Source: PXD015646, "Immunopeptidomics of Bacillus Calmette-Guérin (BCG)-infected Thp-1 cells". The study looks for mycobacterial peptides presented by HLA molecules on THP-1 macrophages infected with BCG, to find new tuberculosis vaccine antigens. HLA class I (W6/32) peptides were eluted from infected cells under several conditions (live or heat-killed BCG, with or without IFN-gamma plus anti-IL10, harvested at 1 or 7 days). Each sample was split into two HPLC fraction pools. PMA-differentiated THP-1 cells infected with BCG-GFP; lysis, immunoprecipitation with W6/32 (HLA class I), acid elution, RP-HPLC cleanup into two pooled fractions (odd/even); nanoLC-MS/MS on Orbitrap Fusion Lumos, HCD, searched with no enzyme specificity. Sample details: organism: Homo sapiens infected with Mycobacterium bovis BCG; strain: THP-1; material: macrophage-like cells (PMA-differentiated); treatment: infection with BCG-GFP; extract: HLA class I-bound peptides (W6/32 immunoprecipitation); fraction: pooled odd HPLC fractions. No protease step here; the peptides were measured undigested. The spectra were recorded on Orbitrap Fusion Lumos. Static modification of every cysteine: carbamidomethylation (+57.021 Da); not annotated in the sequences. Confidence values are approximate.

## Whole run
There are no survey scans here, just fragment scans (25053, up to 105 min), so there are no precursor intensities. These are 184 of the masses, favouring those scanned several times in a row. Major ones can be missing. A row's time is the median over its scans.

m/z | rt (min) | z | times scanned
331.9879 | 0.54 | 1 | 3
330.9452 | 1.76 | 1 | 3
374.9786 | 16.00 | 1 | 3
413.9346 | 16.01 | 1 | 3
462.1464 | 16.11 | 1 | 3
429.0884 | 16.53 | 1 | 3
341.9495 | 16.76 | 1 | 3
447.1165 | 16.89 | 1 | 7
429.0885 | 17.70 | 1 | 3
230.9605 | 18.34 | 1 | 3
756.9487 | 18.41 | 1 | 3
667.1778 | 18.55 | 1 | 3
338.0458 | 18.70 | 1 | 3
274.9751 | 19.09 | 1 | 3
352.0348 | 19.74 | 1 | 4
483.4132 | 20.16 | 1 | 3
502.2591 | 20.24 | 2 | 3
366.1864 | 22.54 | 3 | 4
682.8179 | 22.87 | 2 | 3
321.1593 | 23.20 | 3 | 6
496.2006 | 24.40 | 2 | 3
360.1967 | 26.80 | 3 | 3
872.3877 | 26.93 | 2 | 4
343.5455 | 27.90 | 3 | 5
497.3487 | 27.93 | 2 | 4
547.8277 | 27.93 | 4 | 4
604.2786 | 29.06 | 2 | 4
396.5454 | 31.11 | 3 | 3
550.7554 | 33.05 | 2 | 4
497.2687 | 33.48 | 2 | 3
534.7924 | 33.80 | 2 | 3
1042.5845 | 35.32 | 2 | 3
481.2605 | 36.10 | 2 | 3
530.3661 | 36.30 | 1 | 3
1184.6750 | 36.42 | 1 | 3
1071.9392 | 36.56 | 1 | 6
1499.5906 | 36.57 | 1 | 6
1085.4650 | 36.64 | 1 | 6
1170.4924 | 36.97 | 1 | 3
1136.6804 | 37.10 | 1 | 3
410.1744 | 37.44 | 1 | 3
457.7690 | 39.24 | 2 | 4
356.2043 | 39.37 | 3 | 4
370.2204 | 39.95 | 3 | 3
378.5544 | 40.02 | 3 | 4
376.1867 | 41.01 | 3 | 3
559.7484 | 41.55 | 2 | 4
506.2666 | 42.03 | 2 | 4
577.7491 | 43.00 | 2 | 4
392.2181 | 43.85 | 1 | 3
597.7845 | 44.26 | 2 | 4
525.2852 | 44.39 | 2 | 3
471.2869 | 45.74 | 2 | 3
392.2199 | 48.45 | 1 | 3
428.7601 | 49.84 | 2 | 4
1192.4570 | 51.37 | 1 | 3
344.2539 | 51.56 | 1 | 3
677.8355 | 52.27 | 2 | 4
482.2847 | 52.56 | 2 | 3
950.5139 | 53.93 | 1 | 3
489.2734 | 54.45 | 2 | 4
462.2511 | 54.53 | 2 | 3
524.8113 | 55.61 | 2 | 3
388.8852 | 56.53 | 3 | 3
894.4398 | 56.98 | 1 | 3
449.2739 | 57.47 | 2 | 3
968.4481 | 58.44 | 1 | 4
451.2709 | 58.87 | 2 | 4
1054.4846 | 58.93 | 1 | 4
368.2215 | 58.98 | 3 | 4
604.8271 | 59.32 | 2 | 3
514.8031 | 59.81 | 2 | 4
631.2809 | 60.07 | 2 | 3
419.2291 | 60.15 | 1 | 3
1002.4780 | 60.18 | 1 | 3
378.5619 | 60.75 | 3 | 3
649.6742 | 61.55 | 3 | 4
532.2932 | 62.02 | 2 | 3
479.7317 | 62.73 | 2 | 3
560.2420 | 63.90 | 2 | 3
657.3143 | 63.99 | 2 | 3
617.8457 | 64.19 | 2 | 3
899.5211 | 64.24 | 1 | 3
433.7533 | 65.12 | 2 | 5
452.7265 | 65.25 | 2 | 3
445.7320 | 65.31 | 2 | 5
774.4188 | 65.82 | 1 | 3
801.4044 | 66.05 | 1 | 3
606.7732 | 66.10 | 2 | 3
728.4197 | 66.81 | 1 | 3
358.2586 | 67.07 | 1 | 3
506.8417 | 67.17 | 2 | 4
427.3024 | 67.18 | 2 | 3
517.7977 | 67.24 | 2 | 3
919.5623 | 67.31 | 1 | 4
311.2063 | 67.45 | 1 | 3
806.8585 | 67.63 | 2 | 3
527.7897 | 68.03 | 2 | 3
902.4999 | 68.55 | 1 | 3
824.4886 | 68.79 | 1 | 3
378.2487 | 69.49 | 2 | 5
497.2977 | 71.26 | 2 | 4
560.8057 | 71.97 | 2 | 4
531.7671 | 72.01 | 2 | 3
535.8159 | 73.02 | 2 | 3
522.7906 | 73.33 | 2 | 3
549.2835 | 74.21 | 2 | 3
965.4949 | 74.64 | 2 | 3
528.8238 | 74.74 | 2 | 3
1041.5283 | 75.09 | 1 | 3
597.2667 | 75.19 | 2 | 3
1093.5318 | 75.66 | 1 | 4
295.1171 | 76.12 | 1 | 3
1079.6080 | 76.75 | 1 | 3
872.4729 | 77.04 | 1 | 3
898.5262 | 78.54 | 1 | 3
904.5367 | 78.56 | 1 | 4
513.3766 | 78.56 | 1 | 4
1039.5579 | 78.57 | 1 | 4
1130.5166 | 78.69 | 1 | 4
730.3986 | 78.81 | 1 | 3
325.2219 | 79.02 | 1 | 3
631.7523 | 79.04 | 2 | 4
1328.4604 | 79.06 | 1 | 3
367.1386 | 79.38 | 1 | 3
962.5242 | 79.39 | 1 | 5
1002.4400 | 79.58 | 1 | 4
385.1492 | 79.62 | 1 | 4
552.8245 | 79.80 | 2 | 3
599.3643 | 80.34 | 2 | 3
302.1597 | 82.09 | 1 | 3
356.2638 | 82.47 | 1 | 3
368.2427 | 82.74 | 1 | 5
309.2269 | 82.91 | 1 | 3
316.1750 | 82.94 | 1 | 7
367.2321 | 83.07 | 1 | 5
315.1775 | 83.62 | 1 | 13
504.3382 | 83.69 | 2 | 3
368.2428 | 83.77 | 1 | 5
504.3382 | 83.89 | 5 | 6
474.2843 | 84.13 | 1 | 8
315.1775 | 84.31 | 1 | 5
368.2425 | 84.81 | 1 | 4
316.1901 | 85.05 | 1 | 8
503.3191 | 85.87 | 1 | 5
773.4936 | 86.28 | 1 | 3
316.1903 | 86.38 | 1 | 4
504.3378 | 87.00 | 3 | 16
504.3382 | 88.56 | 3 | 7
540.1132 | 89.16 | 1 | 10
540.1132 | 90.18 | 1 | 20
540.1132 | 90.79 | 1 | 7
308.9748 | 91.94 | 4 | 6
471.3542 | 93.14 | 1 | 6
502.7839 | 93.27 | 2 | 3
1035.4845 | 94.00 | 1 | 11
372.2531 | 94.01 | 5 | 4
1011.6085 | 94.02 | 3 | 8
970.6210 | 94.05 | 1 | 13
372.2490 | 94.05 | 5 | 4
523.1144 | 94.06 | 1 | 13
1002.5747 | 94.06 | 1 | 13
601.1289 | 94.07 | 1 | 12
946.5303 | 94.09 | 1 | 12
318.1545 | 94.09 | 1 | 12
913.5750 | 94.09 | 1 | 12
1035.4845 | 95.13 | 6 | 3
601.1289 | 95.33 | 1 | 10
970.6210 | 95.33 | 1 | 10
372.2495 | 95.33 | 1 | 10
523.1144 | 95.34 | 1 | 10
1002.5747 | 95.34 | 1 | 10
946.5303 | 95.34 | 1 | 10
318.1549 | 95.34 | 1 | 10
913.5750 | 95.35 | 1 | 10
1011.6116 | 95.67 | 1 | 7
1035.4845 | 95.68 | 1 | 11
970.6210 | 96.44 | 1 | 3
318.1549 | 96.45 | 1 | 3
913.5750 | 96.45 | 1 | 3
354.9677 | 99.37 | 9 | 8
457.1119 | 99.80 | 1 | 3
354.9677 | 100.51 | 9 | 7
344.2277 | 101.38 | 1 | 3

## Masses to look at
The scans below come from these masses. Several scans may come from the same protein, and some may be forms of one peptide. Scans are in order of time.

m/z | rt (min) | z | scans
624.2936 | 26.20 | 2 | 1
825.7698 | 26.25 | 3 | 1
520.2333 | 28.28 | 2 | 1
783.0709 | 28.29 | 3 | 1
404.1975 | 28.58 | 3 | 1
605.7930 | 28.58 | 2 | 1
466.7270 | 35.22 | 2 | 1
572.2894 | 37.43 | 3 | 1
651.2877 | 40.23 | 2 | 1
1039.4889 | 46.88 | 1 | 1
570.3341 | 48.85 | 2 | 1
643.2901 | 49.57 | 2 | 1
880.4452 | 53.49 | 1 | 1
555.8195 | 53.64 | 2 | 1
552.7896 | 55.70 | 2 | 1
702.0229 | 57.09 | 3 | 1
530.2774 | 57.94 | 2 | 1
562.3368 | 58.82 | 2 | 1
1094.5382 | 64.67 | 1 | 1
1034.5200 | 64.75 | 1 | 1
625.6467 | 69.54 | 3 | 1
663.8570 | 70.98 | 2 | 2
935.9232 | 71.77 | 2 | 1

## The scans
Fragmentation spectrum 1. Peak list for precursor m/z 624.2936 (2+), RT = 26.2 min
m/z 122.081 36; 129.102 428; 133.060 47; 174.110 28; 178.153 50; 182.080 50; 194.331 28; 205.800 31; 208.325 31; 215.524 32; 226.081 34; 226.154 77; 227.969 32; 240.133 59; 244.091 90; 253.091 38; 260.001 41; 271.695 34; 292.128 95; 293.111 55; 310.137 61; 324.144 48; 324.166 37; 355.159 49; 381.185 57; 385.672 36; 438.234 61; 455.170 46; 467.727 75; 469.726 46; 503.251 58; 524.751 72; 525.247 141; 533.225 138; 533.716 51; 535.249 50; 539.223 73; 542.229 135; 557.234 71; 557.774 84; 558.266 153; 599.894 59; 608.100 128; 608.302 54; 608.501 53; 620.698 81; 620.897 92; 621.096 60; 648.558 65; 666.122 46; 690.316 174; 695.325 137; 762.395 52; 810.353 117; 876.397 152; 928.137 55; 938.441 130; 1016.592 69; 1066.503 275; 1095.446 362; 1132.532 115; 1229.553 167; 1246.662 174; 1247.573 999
Matches:
1. DQKWHDKQY | confident, 99%
Source protein: Small ribosomal subunit protein uS12 (RPS23, P62266, Homo sapiens)
Annotation:
182.080: y1
226.081: b2-H2O
244.091: b2
292.128: y2-H2O
293.111: y2-NH3
310.137: y2
355.159: b3-NH3
381.185: internal-HDK
438.234: y3
469.726: b7++
524.751: b8-H2O++
525.247: b8-NH3++
535.249: y4-H2O
557.774: y8-H2O++
558.266: b4
690.316: y5
695.325: b5
810.353: b6
876.397: y6
938.441: b7
1066.503: b8
1132.532: y8
1247.573: prec

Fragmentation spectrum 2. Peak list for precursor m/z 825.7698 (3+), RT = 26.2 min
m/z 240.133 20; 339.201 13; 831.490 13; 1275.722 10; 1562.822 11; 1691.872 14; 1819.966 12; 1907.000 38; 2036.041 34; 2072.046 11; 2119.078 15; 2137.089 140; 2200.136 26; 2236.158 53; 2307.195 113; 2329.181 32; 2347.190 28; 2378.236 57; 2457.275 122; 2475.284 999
Matches:
1. PAAVTESKEGTEASASKGLEKKEK | confident, 99%
Source protein: Signal peptide peptidase (HM13, Q8TCT9, Homo sapiens)
Annotation:
240.133: b3
339.201: b4
831.490: y7
1275.722: y12
1562.822: y15
1691.872: y16
1819.966: y17
1907.000: y18
2036.041: y19
2072.046: b21
2119.078: y20-H2O
2137.089: y20
2200.136: b22
2236.158: y21
2307.195: y22
2329.181: b23
2378.236: y23
2475.284: prec

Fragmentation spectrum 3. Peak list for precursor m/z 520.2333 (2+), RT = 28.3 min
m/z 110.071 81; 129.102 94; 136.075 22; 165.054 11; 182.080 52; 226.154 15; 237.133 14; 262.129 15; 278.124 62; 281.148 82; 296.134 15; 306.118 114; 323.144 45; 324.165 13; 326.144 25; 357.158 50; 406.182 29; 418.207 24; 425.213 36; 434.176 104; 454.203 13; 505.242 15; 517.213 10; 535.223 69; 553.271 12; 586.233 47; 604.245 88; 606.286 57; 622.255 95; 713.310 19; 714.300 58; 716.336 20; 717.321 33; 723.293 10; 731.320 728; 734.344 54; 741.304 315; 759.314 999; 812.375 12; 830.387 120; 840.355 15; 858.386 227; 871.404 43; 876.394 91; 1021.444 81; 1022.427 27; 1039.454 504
Matches:
1. [-17.0265]-QGHQTSHVY | confident, 99%
Source protein: TGF-beta-activated kinase 1 and MAP3K7-binding protein 2 (TAB2, Q9NYJ8, Homo sapiens)
Annotation:
110.071: immonium H
136.075: immonium Y
182.080: y1
237.133: internal-HV
278.124: a3
281.148: y2
306.118: b3
323.144: internal-GHQ
324.165: internal-SHV
326.144: internal-TSH
406.182: a4
418.207: y3
425.213: internal-TSHV
434.176: b4
454.203: internal-HQTS
505.242: y4
517.213: b5-H2O
535.223: b5
604.245: b6-H2O
606.286: y5
622.255: b6
716.336: y6-H2O
717.321: y6-NH3
731.320: a7
734.344: y6
741.304: b7-H2O
759.314: b7
830.387: a8
858.386: b8
871.404: y7
1039.454: prec

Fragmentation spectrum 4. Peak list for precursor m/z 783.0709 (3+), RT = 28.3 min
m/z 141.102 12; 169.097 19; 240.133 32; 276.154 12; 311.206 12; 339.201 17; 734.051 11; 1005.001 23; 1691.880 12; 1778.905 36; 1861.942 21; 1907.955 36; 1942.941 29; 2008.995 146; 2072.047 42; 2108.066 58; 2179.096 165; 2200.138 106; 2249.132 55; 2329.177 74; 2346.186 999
Relative to scan 2, this peptide measures about 128.10 Da lighter. Shared peaks include scan 2's b3, b4, b21 and b22. Shifted by that mass: that scan's y17 to 1691.880 (y16 here), y18 to 1778.905 (y17 here), y19 to 1907.955 (y18 here), y20 to 2008.995 (y19 here), y21 to 2108.066 (y20 here).
Matches:
1. PAAVTESKEGTEASASKGLEKKE | fairly confident, 90%
Source protein: Signal peptide peptidase (HM13, Q8TCT9, Homo sapiens)
Annotation:
141.102: a2
169.097: b2
240.133: b3
276.154: y2
311.206: a4
339.201: b4
1005.001: y19++
1691.880: y16
1778.905: y17
1907.955: y18
2008.995: y19
2072.047: b21
2108.066: y20
2179.096: y21
2200.138: b22

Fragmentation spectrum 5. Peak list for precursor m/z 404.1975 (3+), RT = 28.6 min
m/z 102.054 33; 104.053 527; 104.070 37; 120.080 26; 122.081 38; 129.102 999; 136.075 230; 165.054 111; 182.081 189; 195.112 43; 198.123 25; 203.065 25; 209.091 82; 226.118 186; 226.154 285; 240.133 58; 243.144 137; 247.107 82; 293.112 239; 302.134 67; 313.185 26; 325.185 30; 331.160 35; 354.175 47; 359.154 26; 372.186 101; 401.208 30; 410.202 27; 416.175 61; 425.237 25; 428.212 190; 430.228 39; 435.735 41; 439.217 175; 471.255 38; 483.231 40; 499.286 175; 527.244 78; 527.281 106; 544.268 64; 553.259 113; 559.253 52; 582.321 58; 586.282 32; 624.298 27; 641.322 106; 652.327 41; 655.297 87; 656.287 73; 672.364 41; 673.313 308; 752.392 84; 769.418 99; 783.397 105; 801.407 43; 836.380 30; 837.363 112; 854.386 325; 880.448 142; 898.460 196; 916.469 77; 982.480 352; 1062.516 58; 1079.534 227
Matches:
1. MPKSDVNKEY | confident, 99%
Source protein: Pre-mRNA-splicing factor RBM22 (RBM22, Q9NW64, Homo sapiens)
Annotation:
102.054: immonium E
104.053: immonium M
136.075: immonium Y
182.081: y1
293.112: y2-H2O
302.134: internal-SDV
313.185: internal-PKS
331.160: internal-KSD
354.175: internal-NKE-H2O
372.186: internal-NKE
416.175: internal-SDVN
428.212: internal-PKSD
430.228: internal-KSDV
439.217: y3
471.255: internal-VNKE
483.231: y8-NH3++
527.281: internal-PKSDV
553.259: y4
559.253: b5
641.322: internal-PKSDVN
652.327: y5
836.380: y7-H2O
837.363: y7-NH3
854.386: y7
982.480: y8
1062.516: y9-NH3
1079.534: y9

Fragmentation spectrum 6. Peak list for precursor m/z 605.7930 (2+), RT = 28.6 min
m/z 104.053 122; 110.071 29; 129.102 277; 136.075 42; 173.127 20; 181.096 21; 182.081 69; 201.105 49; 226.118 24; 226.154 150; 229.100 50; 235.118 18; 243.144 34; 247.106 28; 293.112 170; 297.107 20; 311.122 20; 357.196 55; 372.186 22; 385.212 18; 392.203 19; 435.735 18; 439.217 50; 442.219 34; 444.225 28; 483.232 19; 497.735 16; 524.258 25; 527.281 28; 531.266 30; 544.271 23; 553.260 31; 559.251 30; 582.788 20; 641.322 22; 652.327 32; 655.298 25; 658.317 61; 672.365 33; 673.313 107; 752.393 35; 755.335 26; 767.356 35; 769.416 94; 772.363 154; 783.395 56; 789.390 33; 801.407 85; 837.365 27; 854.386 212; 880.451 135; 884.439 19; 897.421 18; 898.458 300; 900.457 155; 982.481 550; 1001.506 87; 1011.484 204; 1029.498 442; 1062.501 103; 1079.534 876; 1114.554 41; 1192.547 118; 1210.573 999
The same neutral mass as scan 5, in a different charge state and at about the same time. Recurring here: that scan's b5, y1, y3, y4, y5, y7, y8 and y9.
Matches:
1. MPKSDVNKEY | confident, 99%
Source protein: Pre-mRNA-splicing factor RBM22 (RBM22, Q9NW64, Homo sapiens)
Annotation:
104.053: immonium M
136.075: immonium Y
182.081: y1
201.105: a2
226.154: internal-PK
229.100: b2
243.144: internal-NK
293.112: y2-H2O
311.122: y2
357.196: b3
372.186: internal-NKE
439.217: y3
442.219: b8-NH3++
444.225: b4
483.232: y8-NH3++
527.281: internal-PKSDV
531.266: y9-H2O++
553.260: y4
559.251: b5
641.322: internal-PKSDVN
652.327: y5
658.317: b6
755.335: b7-NH3
767.356: y6
772.363: b7
837.365: y7-NH3
854.386: y7
900.457: b8
982.481: y8
1001.506: a9
1011.484: b9-H2O
1029.498: b9
1062.501: y9-NH3
1079.534: y9
1210.573: prec

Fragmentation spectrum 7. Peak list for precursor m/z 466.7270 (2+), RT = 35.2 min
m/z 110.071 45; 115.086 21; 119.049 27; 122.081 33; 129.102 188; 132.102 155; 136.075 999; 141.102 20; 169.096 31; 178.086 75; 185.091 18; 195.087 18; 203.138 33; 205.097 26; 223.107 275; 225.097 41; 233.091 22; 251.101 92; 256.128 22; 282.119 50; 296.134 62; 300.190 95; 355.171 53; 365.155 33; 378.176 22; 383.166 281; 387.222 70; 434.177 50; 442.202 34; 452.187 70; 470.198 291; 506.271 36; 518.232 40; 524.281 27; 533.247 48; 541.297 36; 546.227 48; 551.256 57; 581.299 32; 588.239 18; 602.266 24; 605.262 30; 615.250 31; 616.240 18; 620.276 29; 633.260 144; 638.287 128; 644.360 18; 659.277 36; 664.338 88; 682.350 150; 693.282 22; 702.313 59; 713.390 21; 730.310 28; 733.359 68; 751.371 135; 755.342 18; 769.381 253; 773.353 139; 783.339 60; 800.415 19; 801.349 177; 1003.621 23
Matches:
1. YSTGHSPAL | confident, 99%
Source protein: Proline-rich protein 12 (PRR12, Q9ULL5, Homo sapiens)
Annotation:
110.071: immonium H
132.102: y1
136.075: immonium Y
141.102: internal-PA-CO
169.096: internal-PA
185.091: internal-SP
195.087: internal-GH
203.138: y2
223.107: a2
225.097: internal-HS
233.091: b2-H2O
251.101: b2
256.128: internal-SPA
282.119: internal-GHS
296.134: internal-TGH
300.190: y3
383.166: internal-STGH
387.222: y4
506.271: y5-H2O
518.232: a5
524.281: y5
546.227: b5
581.299: y6
605.262: a6
615.250: b6-H2O
633.260: b6
664.338: y7-H2O
682.350: y7
702.313: a7
730.310: b7
751.371: y8-H2O
769.381: y8
773.353: a8
783.339: b8-H2O
801.349: b8

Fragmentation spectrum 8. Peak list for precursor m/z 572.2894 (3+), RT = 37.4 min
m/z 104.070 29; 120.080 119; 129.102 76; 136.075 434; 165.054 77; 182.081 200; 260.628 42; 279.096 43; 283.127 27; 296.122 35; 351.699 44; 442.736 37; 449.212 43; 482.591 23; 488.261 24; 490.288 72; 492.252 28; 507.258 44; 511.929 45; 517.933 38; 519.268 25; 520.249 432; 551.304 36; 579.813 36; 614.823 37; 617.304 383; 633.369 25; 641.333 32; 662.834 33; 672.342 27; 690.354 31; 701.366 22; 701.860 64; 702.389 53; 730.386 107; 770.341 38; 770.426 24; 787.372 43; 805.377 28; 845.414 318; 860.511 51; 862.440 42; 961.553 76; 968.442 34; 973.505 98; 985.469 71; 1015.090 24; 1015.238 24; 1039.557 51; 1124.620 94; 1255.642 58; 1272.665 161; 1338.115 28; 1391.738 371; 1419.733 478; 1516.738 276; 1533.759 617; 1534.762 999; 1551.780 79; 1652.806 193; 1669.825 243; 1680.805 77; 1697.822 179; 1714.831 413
Matches:
1. YREAPIDKKGNFNY | confident, 99%
Source protein: Myosin regulatory light chain 12A (MYL12A, P19105, Homo sapiens) (or a close relative)
Annotation:
120.080: immonium F
136.075: immonium Y
182.081: y1
260.628: b4++
279.096: y2-NH3
296.122: y2
449.212: b3
492.252: a4
517.933: y13+++
520.249: b4
551.304: b9++
579.813: b10++
617.304: b5
701.366: b12-H2O++
701.860: b12-NH3++
702.389: a6
730.386: b6
845.414: b7
968.442: y8-NH3
973.505: b8
985.469: y8
1255.642: b11-NH3
1272.665: b11
1391.738: a12
1419.733: b12
1516.738: b13-NH3
1534.762: y13-NH3
1551.780: y13

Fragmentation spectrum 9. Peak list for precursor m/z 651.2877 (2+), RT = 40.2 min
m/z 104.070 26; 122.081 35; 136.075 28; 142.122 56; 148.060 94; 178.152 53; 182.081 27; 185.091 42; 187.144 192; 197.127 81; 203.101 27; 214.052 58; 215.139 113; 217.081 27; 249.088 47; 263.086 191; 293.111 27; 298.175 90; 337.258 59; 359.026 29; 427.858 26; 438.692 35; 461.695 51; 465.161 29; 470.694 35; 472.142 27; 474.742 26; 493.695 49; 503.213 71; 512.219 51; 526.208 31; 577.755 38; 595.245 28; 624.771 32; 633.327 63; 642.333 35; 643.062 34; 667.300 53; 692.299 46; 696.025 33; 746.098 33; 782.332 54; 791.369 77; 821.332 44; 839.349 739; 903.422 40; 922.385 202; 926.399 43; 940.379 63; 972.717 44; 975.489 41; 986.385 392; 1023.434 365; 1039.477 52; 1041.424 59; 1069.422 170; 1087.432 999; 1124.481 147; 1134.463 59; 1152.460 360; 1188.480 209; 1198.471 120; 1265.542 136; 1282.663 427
Matches:
1. LTTM[+15.9949]GDRFTDE | confident, 99%
Source protein: Myosin regulatory light chain 12A (MYL12A, P19105, Homo sapiens) (or a close relative)
Annotation:
148.060: y1
185.091: internal-TT-H2O
187.144: a2
197.127: b2-H2O
203.101: internal-TT
215.139: b2
217.081: internal-TD
249.088: internal-TM[+15.9949]
263.086: y2
298.175: b3-H2O
461.695: y8-CH4SO++
493.695: y8++
577.755: b10++
667.300: y5
782.332: y6
791.369: b7
821.332: y7-H2O
839.349: y7
922.385: y8-CH4SO
975.489: b9-CH4SO
986.385: y8
1023.434: y9-CH4SO
1039.477: b9
1069.422: y9-H2O
1087.432: y9
1124.481: y10-CH4SO
1188.480: y10

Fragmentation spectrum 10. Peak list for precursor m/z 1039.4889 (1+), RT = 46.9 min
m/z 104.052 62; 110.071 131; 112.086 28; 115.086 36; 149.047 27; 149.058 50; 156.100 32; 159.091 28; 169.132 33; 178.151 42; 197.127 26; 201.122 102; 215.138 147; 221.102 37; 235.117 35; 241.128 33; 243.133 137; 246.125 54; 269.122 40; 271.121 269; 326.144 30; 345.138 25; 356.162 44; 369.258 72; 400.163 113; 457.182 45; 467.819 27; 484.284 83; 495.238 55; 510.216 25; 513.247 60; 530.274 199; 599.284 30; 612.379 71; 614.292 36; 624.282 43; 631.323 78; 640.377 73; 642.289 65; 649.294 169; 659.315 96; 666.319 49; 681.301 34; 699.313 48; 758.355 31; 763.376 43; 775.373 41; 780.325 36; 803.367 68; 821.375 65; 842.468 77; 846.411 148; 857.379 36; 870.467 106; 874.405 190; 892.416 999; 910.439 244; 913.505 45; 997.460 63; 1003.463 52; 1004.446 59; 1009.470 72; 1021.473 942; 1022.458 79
Matches:
1. EIMREGSAF | confident, 99%
Source protein: Double-strand-break repair protein rad21 homolog (RAD21, O60216, Homo sapiens)
Annotation:
104.052: immonium M
112.086: immonium R-NH3
215.138: a2
243.133: b2
345.138: internal-EGSA
510.216: y5
513.247: b4-NH3
530.274: b4
631.323: a5
642.289: b5-NH3
649.294: y6-NH3
659.315: b5
666.319: y6
699.313: b6-NH3
775.373: a7
780.325: y7-NH3
803.367: b7
846.411: a8
857.379: b8-NH3
874.405: b8
910.439: y8
1021.473: prec-H2O
1022.458: prec-NH3

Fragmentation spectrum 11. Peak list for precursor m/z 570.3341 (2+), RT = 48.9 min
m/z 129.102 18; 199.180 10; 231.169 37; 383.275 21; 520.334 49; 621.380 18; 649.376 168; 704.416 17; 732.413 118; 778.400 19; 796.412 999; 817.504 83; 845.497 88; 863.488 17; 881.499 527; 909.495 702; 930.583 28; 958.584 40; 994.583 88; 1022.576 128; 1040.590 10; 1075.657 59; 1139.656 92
Matches:
1. RLLHEM[+15.9949]ILV | confident, 99%
Source protein: Coatomer subunit beta (COPB1, P53618, Homo sapiens)
Annotation:
231.169: y2
383.275: b3
520.334: b4
621.380: a5
649.376: b5
732.413: b6-CH4SO
778.400: b6-H2O
796.412: b6
845.497: b7-CH4SO
881.499: a7
909.495: b7
958.584: b8-CH4SO
994.583: a8
1022.576: b8
1139.656: prec

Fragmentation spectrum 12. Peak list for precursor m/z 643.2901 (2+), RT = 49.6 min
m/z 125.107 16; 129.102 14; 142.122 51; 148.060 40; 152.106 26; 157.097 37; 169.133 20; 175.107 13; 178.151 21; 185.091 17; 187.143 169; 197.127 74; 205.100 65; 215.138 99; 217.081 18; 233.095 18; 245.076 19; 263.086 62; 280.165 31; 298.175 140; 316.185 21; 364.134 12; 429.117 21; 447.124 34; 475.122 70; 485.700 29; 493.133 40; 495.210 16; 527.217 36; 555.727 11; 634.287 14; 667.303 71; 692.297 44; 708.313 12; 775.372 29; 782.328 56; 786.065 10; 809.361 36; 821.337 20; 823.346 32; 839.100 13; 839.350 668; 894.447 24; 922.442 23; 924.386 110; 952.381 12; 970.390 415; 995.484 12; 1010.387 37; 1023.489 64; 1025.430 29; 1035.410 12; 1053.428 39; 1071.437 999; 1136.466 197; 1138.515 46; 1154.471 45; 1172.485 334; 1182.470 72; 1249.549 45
Relative to scan 9, the neutral mass is about 16.00 Da lighter. The peaks in common include scan 9's b2, y1, y2, y5, y6 and y7. Moved by the same mass, divided by the ion's charge: scan 9's b7 to 775.372, b9 to 1023.489, y8 to 970.390, y8++ to 485.700, y9 to 1071.437.
Matches:
1. LTTMGDRFTDE | confident, 99%
Source protein: Myosin regulatory light chain 12A (MYL12A, P19105, Homo sapiens) (or a close relative)
Annotation:
148.060: y1
187.143: a2
197.127: b2-H2O
205.100: internal-TM-CO
215.138: b2
217.081: internal-TD
233.095: internal-TM
245.076: y2-H2O
263.086: y2
298.175: b3-H2O
316.185: b3
364.134: y3
485.700: y8++
527.217: y9-H2O++
634.287: prec-H2O++
667.303: y5
775.372: b7
782.328: y6
821.337: y7-H2O
839.350: y7
894.447: a8
922.442: b8
952.381: y8-H2O
970.390: y8
1023.489: b9
1053.428: y9-H2O
1071.437: y9
1138.515: b10
1154.471: y10-H2O
1172.485: y10

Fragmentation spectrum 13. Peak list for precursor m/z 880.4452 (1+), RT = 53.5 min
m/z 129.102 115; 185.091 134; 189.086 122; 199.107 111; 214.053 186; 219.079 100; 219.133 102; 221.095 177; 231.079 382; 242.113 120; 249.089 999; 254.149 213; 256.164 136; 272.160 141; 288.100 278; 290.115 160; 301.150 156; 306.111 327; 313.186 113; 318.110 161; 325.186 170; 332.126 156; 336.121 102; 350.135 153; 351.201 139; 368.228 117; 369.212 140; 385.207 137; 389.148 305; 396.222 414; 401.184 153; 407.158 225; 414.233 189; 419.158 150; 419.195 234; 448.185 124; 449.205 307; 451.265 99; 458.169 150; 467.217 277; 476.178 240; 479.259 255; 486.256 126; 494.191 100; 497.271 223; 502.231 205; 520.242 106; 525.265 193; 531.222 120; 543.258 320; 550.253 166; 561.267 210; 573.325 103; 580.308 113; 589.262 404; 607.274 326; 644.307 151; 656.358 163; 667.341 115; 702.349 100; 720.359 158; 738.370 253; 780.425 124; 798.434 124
Matches:
1. AALGTM[+15.9949]TSL | confident, 99%
Source protein: ATP-binding cassette sub-family G member 1 (ABCG1, P45844, Homo sapiens)
Annotation:
219.133: y2
254.149: internal-LGT-H2O
256.164: b3
272.160: internal-LGT
288.100: internal-GTM[+15.9949]-H2O
306.111: internal-GTM[+15.9949]
313.186: b4
318.110: internal-M[+15.9949]TS-H2O
332.126: internal-TM[+15.9949]T-H2O
336.121: internal-M[+15.9949]TS
350.135: internal-TM[+15.9949]T
396.222: b5-H2O
407.158: internal-GTM[+15.9949]T
414.233: b5
419.195: internal-LGTM[+15.9949]
449.205: y4-H2O
467.217: y4
497.271: b6-CH4SO
543.258: b6-H2O
550.253: y5-H2O
561.267: b6
607.274: y6-H2O
644.307: b7-H2O
720.359: y7-H2O
738.370: y7

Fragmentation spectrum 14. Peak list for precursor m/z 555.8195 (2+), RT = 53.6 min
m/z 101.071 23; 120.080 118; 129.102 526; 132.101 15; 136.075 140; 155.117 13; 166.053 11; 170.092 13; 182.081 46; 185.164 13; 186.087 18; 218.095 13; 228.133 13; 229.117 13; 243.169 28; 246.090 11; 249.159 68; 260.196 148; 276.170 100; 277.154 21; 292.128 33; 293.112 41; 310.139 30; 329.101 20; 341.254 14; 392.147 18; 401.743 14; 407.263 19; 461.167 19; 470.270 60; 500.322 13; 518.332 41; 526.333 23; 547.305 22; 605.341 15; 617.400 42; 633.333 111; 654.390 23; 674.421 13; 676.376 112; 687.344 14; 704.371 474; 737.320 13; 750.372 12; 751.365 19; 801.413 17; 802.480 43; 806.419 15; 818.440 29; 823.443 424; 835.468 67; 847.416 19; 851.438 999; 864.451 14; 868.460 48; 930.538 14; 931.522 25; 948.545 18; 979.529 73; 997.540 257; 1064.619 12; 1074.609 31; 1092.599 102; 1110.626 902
Matches:
1. RIAEYAFKL | confident, 99%
Source protein: Isocitrate dehydrogenase [NAD] subunit gamma, mitochondrial (IDH3G, P51553, Homo sapiens)
Annotation:
120.080: immonium F
132.101: y1
136.075: immonium Y
243.169: y2-NH3
260.196: y2
276.170: internal-FK
293.112: internal-EY
407.263: y3
470.270: b4
547.305: prec-NH3++
605.341: a5
633.333: b5
676.376: a6
687.344: b6-NH3
704.371: b6
823.443: a7
851.438: b7
979.529: b8
1110.626: prec

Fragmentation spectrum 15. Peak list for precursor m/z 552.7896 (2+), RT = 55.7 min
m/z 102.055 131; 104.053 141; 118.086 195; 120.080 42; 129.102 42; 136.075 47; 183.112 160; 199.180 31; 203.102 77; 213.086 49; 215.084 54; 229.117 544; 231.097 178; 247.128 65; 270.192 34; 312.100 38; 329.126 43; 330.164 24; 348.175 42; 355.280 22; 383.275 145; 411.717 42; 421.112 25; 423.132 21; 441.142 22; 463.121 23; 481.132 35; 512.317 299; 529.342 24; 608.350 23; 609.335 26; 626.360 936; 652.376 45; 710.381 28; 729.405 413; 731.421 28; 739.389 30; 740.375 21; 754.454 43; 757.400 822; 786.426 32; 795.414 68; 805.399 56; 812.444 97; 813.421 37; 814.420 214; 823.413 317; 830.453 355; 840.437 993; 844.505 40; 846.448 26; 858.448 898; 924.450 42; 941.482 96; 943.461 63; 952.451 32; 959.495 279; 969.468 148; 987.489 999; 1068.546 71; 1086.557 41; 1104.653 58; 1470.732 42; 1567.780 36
Matches:
1. RLLENMTEV | confident, 99%
Source protein: Pyridoxal-dependent decarboxylase domain-containing protein 1 (PDXDC1, Q6P996, Homo sapiens)
Annotation:
102.055: immonium E
104.053: immonium M
118.086: y1
203.102: internal-TE-CO
213.086: internal-TE-H2O
229.117: y2-H2O
231.097: internal-TE
247.128: y2
270.192: b2
330.164: y3-H2O
348.175: y3
355.280: a3
383.275: b3
512.317: b4
608.350: b5-H2O
609.335: b5-NH3
626.360: b5
729.405: a6
739.389: b6-H2O
740.375: b6-NH3
757.400: b6
830.453: a7
840.437: b7-H2O
858.448: b7
959.495: a8
987.489: b8

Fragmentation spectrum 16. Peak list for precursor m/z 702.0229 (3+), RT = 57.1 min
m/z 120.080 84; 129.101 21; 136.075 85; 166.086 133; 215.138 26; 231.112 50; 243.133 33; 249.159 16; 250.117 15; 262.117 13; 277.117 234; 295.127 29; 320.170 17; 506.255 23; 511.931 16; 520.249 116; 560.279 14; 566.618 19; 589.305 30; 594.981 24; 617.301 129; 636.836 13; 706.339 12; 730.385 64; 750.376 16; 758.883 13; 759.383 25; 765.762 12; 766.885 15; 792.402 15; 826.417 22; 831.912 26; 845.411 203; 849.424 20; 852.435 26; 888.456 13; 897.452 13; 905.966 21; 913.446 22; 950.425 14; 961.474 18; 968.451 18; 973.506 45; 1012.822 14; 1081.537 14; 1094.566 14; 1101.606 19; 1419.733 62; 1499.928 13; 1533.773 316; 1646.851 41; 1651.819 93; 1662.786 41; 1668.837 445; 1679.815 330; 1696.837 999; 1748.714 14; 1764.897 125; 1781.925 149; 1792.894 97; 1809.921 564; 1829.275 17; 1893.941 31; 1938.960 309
Compared with scan 8, this peptide measures about 389.20 Da heavier. The peaks in common include that scan's b4, b5, b6, b7, b8 and b12.
Matches:
1. YREAPIDKKGNFNYIEF | confident, 99%
Source protein: Myosin regulatory light chain 12A (MYL12A, P19105, Homo sapiens) (or a close relative)
Annotation:
120.080: immonium F
136.075: immonium Y
166.086: y1
215.138: internal-IE-CO
243.133: internal-IE
262.117: internal-NF
277.117: y2-H2O
295.127: y2
320.170: b2
520.249: b4
589.305: a5
617.301: b5
636.836: b11++
730.385: b6
758.883: b13-NH3++
845.411: b7
961.474: b16-NH3++
973.506: b8
1101.606: b9
1419.733: b12
1533.773: b13
1668.837: a14
1679.815: b14-NH3
1696.837: b14
1781.925: a15
1792.894: b15-NH3
1809.921: b15
1938.960: b16

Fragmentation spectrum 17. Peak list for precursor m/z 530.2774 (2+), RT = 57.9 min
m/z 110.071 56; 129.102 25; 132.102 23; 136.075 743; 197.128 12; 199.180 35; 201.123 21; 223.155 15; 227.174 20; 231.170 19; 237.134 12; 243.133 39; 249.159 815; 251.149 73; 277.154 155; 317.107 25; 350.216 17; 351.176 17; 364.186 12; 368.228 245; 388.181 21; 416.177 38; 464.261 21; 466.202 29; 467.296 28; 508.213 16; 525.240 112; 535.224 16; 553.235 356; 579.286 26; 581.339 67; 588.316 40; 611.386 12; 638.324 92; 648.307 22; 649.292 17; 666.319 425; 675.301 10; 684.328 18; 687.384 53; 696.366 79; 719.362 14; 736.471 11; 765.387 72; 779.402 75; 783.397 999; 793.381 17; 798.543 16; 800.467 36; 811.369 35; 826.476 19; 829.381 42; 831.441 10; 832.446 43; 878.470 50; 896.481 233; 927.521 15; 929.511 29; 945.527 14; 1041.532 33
Matches:
1. YLSDNVHLV | confident, 99%
Source protein: Hsp90 co-chaperone Cdc37 (CDC37, Q16543, Homo sapiens)
Annotation:
110.071: immonium H
136.075: immonium Y
201.123: internal-LS
223.155: internal-HL-CO
231.170: y2
237.134: internal-VH
249.159: a2
251.149: internal-HL
277.154: b2
317.107: internal-SDN
350.216: y3-H2O
351.176: internal-NVH
364.186: b3
368.228: y3
416.177: internal-SDNV
464.261: internal-NVHL
466.202: internal-DNVH
467.296: y4
581.339: y5
675.301: b6-NH3
696.366: y6
765.387: y7-H2O
783.397: y7
811.369: b7-H2O
829.381: b7
878.470: y8-H2O
896.481: y8

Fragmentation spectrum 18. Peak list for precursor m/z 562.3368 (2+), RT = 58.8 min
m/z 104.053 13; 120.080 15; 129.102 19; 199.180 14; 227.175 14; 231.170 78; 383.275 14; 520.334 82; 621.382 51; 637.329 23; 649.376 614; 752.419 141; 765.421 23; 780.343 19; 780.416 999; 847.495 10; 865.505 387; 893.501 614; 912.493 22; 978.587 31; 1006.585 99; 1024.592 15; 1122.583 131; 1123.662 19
Relative to scan 11, this peptide measures about 15.99 Da lighter. Recurring here: that scan's b3, b4, b5 and y2. Moved by the same mass: scan 11's b6 to 780.416, b7 to 893.501, b8 to 1006.585.
Matches:
1. RLLHEMILV | confident, 99%
Source protein: Coatomer subunit beta (COPB1, P53618, Homo sapiens)
Annotation:
104.053: immonium M
199.180: internal-LL-CO
227.175: internal-LL
231.170: y2
383.275: b3
520.334: b4
621.382: a5
649.376: b5
752.419: a6
780.416: b6
865.505: a7
893.501: b7
978.587: a8
1006.585: b8
1123.662: prec

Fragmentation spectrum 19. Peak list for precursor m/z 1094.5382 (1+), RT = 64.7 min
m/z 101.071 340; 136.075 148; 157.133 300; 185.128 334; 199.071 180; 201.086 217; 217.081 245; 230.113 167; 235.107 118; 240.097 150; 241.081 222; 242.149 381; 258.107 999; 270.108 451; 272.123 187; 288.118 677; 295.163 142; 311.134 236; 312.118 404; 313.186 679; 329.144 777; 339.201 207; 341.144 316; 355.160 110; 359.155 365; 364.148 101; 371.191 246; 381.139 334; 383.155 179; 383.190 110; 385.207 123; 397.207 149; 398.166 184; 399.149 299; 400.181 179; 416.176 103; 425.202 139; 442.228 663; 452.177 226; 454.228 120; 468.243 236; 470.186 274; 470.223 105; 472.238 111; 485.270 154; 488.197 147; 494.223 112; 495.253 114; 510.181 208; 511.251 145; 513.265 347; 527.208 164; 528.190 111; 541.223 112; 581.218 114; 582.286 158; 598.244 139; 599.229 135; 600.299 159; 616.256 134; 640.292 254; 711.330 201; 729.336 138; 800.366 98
Matches:
1. ALQEASEAYL | confident, 99%
Source protein: Histone H3.2 (H3C15, Q71DI3, Homo sapiens) (or a close relative)
Annotation:
101.071: immonium Q
136.075: immonium Y
157.133: a2
185.128: b2
270.108: internal-EAS-H2O
288.118: internal-EAS
295.163: y2
311.134: internal-QEA-H2O
313.186: b3
329.144: internal-QEA
359.155: internal-ASEA
364.148: internal-EAY
371.191: internal-LQE
416.176: internal-QEAS
442.228: b4
485.270: a5
495.253: y4
513.265: b5
582.286: y5
600.299: b6
711.330: b7-H2O
729.336: b7
800.366: b8

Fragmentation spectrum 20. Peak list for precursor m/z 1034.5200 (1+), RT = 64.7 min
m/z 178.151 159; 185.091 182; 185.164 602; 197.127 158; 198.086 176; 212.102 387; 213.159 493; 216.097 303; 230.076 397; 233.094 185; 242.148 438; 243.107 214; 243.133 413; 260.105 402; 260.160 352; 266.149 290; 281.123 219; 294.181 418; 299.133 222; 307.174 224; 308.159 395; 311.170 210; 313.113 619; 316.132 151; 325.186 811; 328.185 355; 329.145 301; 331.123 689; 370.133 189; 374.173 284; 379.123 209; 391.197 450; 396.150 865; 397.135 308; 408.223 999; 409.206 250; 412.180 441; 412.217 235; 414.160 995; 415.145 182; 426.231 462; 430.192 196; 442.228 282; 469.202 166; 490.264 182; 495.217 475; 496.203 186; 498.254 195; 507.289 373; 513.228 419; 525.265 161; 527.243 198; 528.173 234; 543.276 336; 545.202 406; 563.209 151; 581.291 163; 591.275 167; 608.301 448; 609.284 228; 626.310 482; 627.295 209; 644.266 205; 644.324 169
Matches:
1. IVDNTTMQL | fairly confident, 95%
Source protein: Isocitrate dehydrogenase [NAD] subunit gamma, mitochondrial (IDH3G, P51553, Homo sapiens)
Annotation:
185.164: a2
213.159: b2
242.148: y2-H2O
260.160: y2
328.185: b3
391.197: y3
442.228: b4
525.265: b5-H2O
543.276: b5
626.310: b6-H2O
627.295: b6-NH3
644.324: b6

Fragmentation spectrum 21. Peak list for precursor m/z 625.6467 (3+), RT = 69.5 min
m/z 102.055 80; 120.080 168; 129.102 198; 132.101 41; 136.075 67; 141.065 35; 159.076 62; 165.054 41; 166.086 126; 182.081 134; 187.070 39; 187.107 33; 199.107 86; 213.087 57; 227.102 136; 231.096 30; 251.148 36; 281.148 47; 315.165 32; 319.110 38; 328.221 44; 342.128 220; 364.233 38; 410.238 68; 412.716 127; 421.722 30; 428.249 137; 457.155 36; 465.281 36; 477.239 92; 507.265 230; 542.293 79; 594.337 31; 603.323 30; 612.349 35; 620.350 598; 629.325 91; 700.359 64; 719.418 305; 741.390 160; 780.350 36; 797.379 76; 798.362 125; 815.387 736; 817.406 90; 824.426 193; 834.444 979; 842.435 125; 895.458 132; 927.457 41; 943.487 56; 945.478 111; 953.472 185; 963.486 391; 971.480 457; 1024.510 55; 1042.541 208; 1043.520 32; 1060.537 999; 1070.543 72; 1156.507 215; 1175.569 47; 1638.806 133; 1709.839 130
Matches:
1. GEKLNGTDPEDVIRNAF | confident, 99%
Source protein: Myosin regulatory light chain 12A (MYL12A, P19105, Homo sapiens) (or a close relative)
Annotation:
102.055: immonium E
120.080: immonium F
159.076: a2
166.086: y1
187.070: b2
199.107: internal-PE-CO
213.087: internal-DP
227.102: internal-PE
315.165: b3
342.128: internal-DPE
410.238: b4-H2O
428.249: b4
457.155: internal-DPED
507.265: y4
542.293: b5
603.323: y5-NH3
620.350: y5
700.359: b7
719.418: y6
797.379: b8-H2O
798.362: b8-NH3
815.387: b8
834.444: y7
945.478: y8-H2O
963.486: y8
1043.520: y9-NH3
1060.537: y9
1156.507: b11
1175.569: y10
1638.806: b15
1709.839: b16
Looks chimeric with: HLITFETEVY, charge 2, m/z 626.32; its peaks: y1 182.081, b2 251.148, y2 281.148, b3 364.233, b4 465.281, b5 612.349, b6 741.390, b7 842.435, b8 971.480, b9 1070.543

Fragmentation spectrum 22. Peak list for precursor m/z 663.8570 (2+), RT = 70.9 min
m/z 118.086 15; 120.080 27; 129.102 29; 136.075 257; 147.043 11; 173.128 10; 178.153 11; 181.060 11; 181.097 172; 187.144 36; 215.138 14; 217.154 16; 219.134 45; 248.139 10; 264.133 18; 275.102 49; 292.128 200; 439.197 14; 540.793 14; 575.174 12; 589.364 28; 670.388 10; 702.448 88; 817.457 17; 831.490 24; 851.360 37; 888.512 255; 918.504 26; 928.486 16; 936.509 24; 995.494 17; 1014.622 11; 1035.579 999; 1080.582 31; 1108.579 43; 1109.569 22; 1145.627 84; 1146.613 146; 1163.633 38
Matches:
1. YQFGEIRTITV | confident, 99%
Source protein: Pre-mRNA-splicing factor RBM22 (RBM22, Q9NW64, Homo sapiens)
Annotation:
118.086: y1
120.080: immonium F
136.075: immonium Y
187.144: internal-TI-CO
215.138: internal-TI
219.134: y2
264.133: a2
275.102: b2-NH3
292.128: b2
439.197: b3
589.364: y5
702.448: y6
831.490: y7
888.512: y8
995.494: b8
1035.579: y9
1080.582: a9
1108.579: b9
1145.627: y10-H2O
1146.613: y10-NH3
1163.633: y10

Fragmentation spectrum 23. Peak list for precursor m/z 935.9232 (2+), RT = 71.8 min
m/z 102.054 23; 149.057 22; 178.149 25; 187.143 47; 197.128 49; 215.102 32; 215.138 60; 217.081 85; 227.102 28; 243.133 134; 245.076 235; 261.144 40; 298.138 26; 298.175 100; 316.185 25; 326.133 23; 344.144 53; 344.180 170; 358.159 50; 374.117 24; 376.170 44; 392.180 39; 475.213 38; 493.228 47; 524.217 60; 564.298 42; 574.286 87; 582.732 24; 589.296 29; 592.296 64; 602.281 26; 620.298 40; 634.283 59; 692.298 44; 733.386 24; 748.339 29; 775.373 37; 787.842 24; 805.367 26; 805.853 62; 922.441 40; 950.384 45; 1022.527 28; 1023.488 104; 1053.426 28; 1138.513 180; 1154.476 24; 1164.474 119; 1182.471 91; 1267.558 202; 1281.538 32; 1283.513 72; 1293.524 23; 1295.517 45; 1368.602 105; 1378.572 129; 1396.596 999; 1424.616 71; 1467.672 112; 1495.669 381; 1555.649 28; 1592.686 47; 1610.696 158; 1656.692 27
Against scan 12, the neutral mass is about 585.27 Da heavier. The peaks in common include that scan's b2, b3, b7, b8, b9 and b10. Moved by the same mass: scan 12's y7 to 1424.616 (y12 here), y8 to 1555.649 (y13 here), y9 to 1656.692 (y14 here).
Matches:
1. LTTMGDRFTDEEVDEL | confident, 99%
Source protein: Myosin regulatory light chain 12A (MYL12A, P19105, Homo sapiens) (or a close relative)
Annotation:
102.054: immonium E
187.143: a2
197.128: b2-H2O
215.102: internal-VD
215.138: b2
217.081: internal-TD
243.133: y2-H2O
245.076: internal-DE
261.144: y2
298.175: b3-H2O
316.185: b3
326.133: internal-EVD-H2O
344.144: internal-EVD
358.159: y3-H2O
374.117: internal-DEE
376.170: y3
634.283: b11++
748.339: b13++
775.373: b7
805.853: b14++
922.441: b8
1023.488: b9
1138.513: b10
1267.558: b11
1368.602: a12
1396.596: b12
1424.616: y12
1467.672: a13
1495.669: b13
1555.649: y13
1592.686: b14-H2O
1610.696: b14
1656.692: y14

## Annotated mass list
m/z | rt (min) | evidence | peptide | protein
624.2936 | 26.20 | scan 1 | DQKWHDKQY | RPS23
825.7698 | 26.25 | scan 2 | PAAVTESKEGTEASASKGLEKKEK | HM13
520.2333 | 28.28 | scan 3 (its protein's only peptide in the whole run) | [-17.0265]-QGHQTSHVY | TAB2 (rests on one peptide)
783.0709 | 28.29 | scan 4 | PAAVTESKEGTEASASKGLEKKE | HM13
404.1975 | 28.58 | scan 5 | MPKSDVNKEY | RBM22
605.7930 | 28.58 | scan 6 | MPKSDVNKEY | RBM22
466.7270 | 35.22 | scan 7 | YSTGHSPAL | PRR12
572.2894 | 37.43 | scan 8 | YREAPIDKKGNFNY | MYL12A (or a close relative)
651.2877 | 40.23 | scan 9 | LTTM[+15.9949]GDRFTDE | MYL12A (or a close relative)
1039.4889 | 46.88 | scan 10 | EIMREGSAF | RAD21
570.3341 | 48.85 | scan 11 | RLLHEM[+15.9949]ILV | COPB1
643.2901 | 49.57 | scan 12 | LTTMGDRFTDE | MYL12A (or a close relative)
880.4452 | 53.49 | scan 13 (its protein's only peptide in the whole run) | AALGTM[+15.9949]TSL | ABCG1 (rests on one peptide)
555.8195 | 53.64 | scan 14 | RIAEYAFKL | IDH3G
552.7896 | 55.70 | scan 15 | RLLENMTEV | PDXDC1
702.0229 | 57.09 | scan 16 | YREAPIDKKGNFNYIEF | MYL12A (or a close relative)
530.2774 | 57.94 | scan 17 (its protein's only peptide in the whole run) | YLSDNVHLV | CDC37 (rests on one peptide)
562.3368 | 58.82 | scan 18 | RLLHEMILV | COPB1
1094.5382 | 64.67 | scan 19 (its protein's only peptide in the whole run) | ALQEASEAYL | H3C15 (or a close relative) (rests on one peptide)
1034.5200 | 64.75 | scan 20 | IVDNTTMQL | IDH3G
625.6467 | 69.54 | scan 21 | GEKLNGTDPEDVIRNAF | MYL12A (or a close relative)
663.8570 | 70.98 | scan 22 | YQFGEIRTITV | RBM22
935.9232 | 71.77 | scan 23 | LTTMGDRFTDEEVDEL | MYL12A (or a close relative)

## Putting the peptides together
- Scans 2 and 4: 2 peptides of Signal peptide peptidase (HM13, Q8TCT9, Homo sapiens). These scans cover residues 354-377 of its 377 residues.
- Scans 5, 6 and 22: 2 peptides of Pre-mRNA-splicing factor RBM22 (RBM22, Q9NW64, Homo sapiens). These scans cover residues 107-116 and 253-263 of its 420 residues.
- Scans 8, 9, 12, 16, 21 and 23: 5 peptides of Myosin regulatory light chain 12A (MYL12A, P19105, Homo sapiens). These scans cover residues 90-106 and 126-158 of its 171 residues. Each could also come from a close relative.
- Scans 14 and 20: 2 peptides of Isocitrate dehydrogenase [NAD] subunit gamma, mitochondrial (IDH3G, P51553, Homo sapiens). These scans cover residues 199-207 and 252-260 of its 393 residues.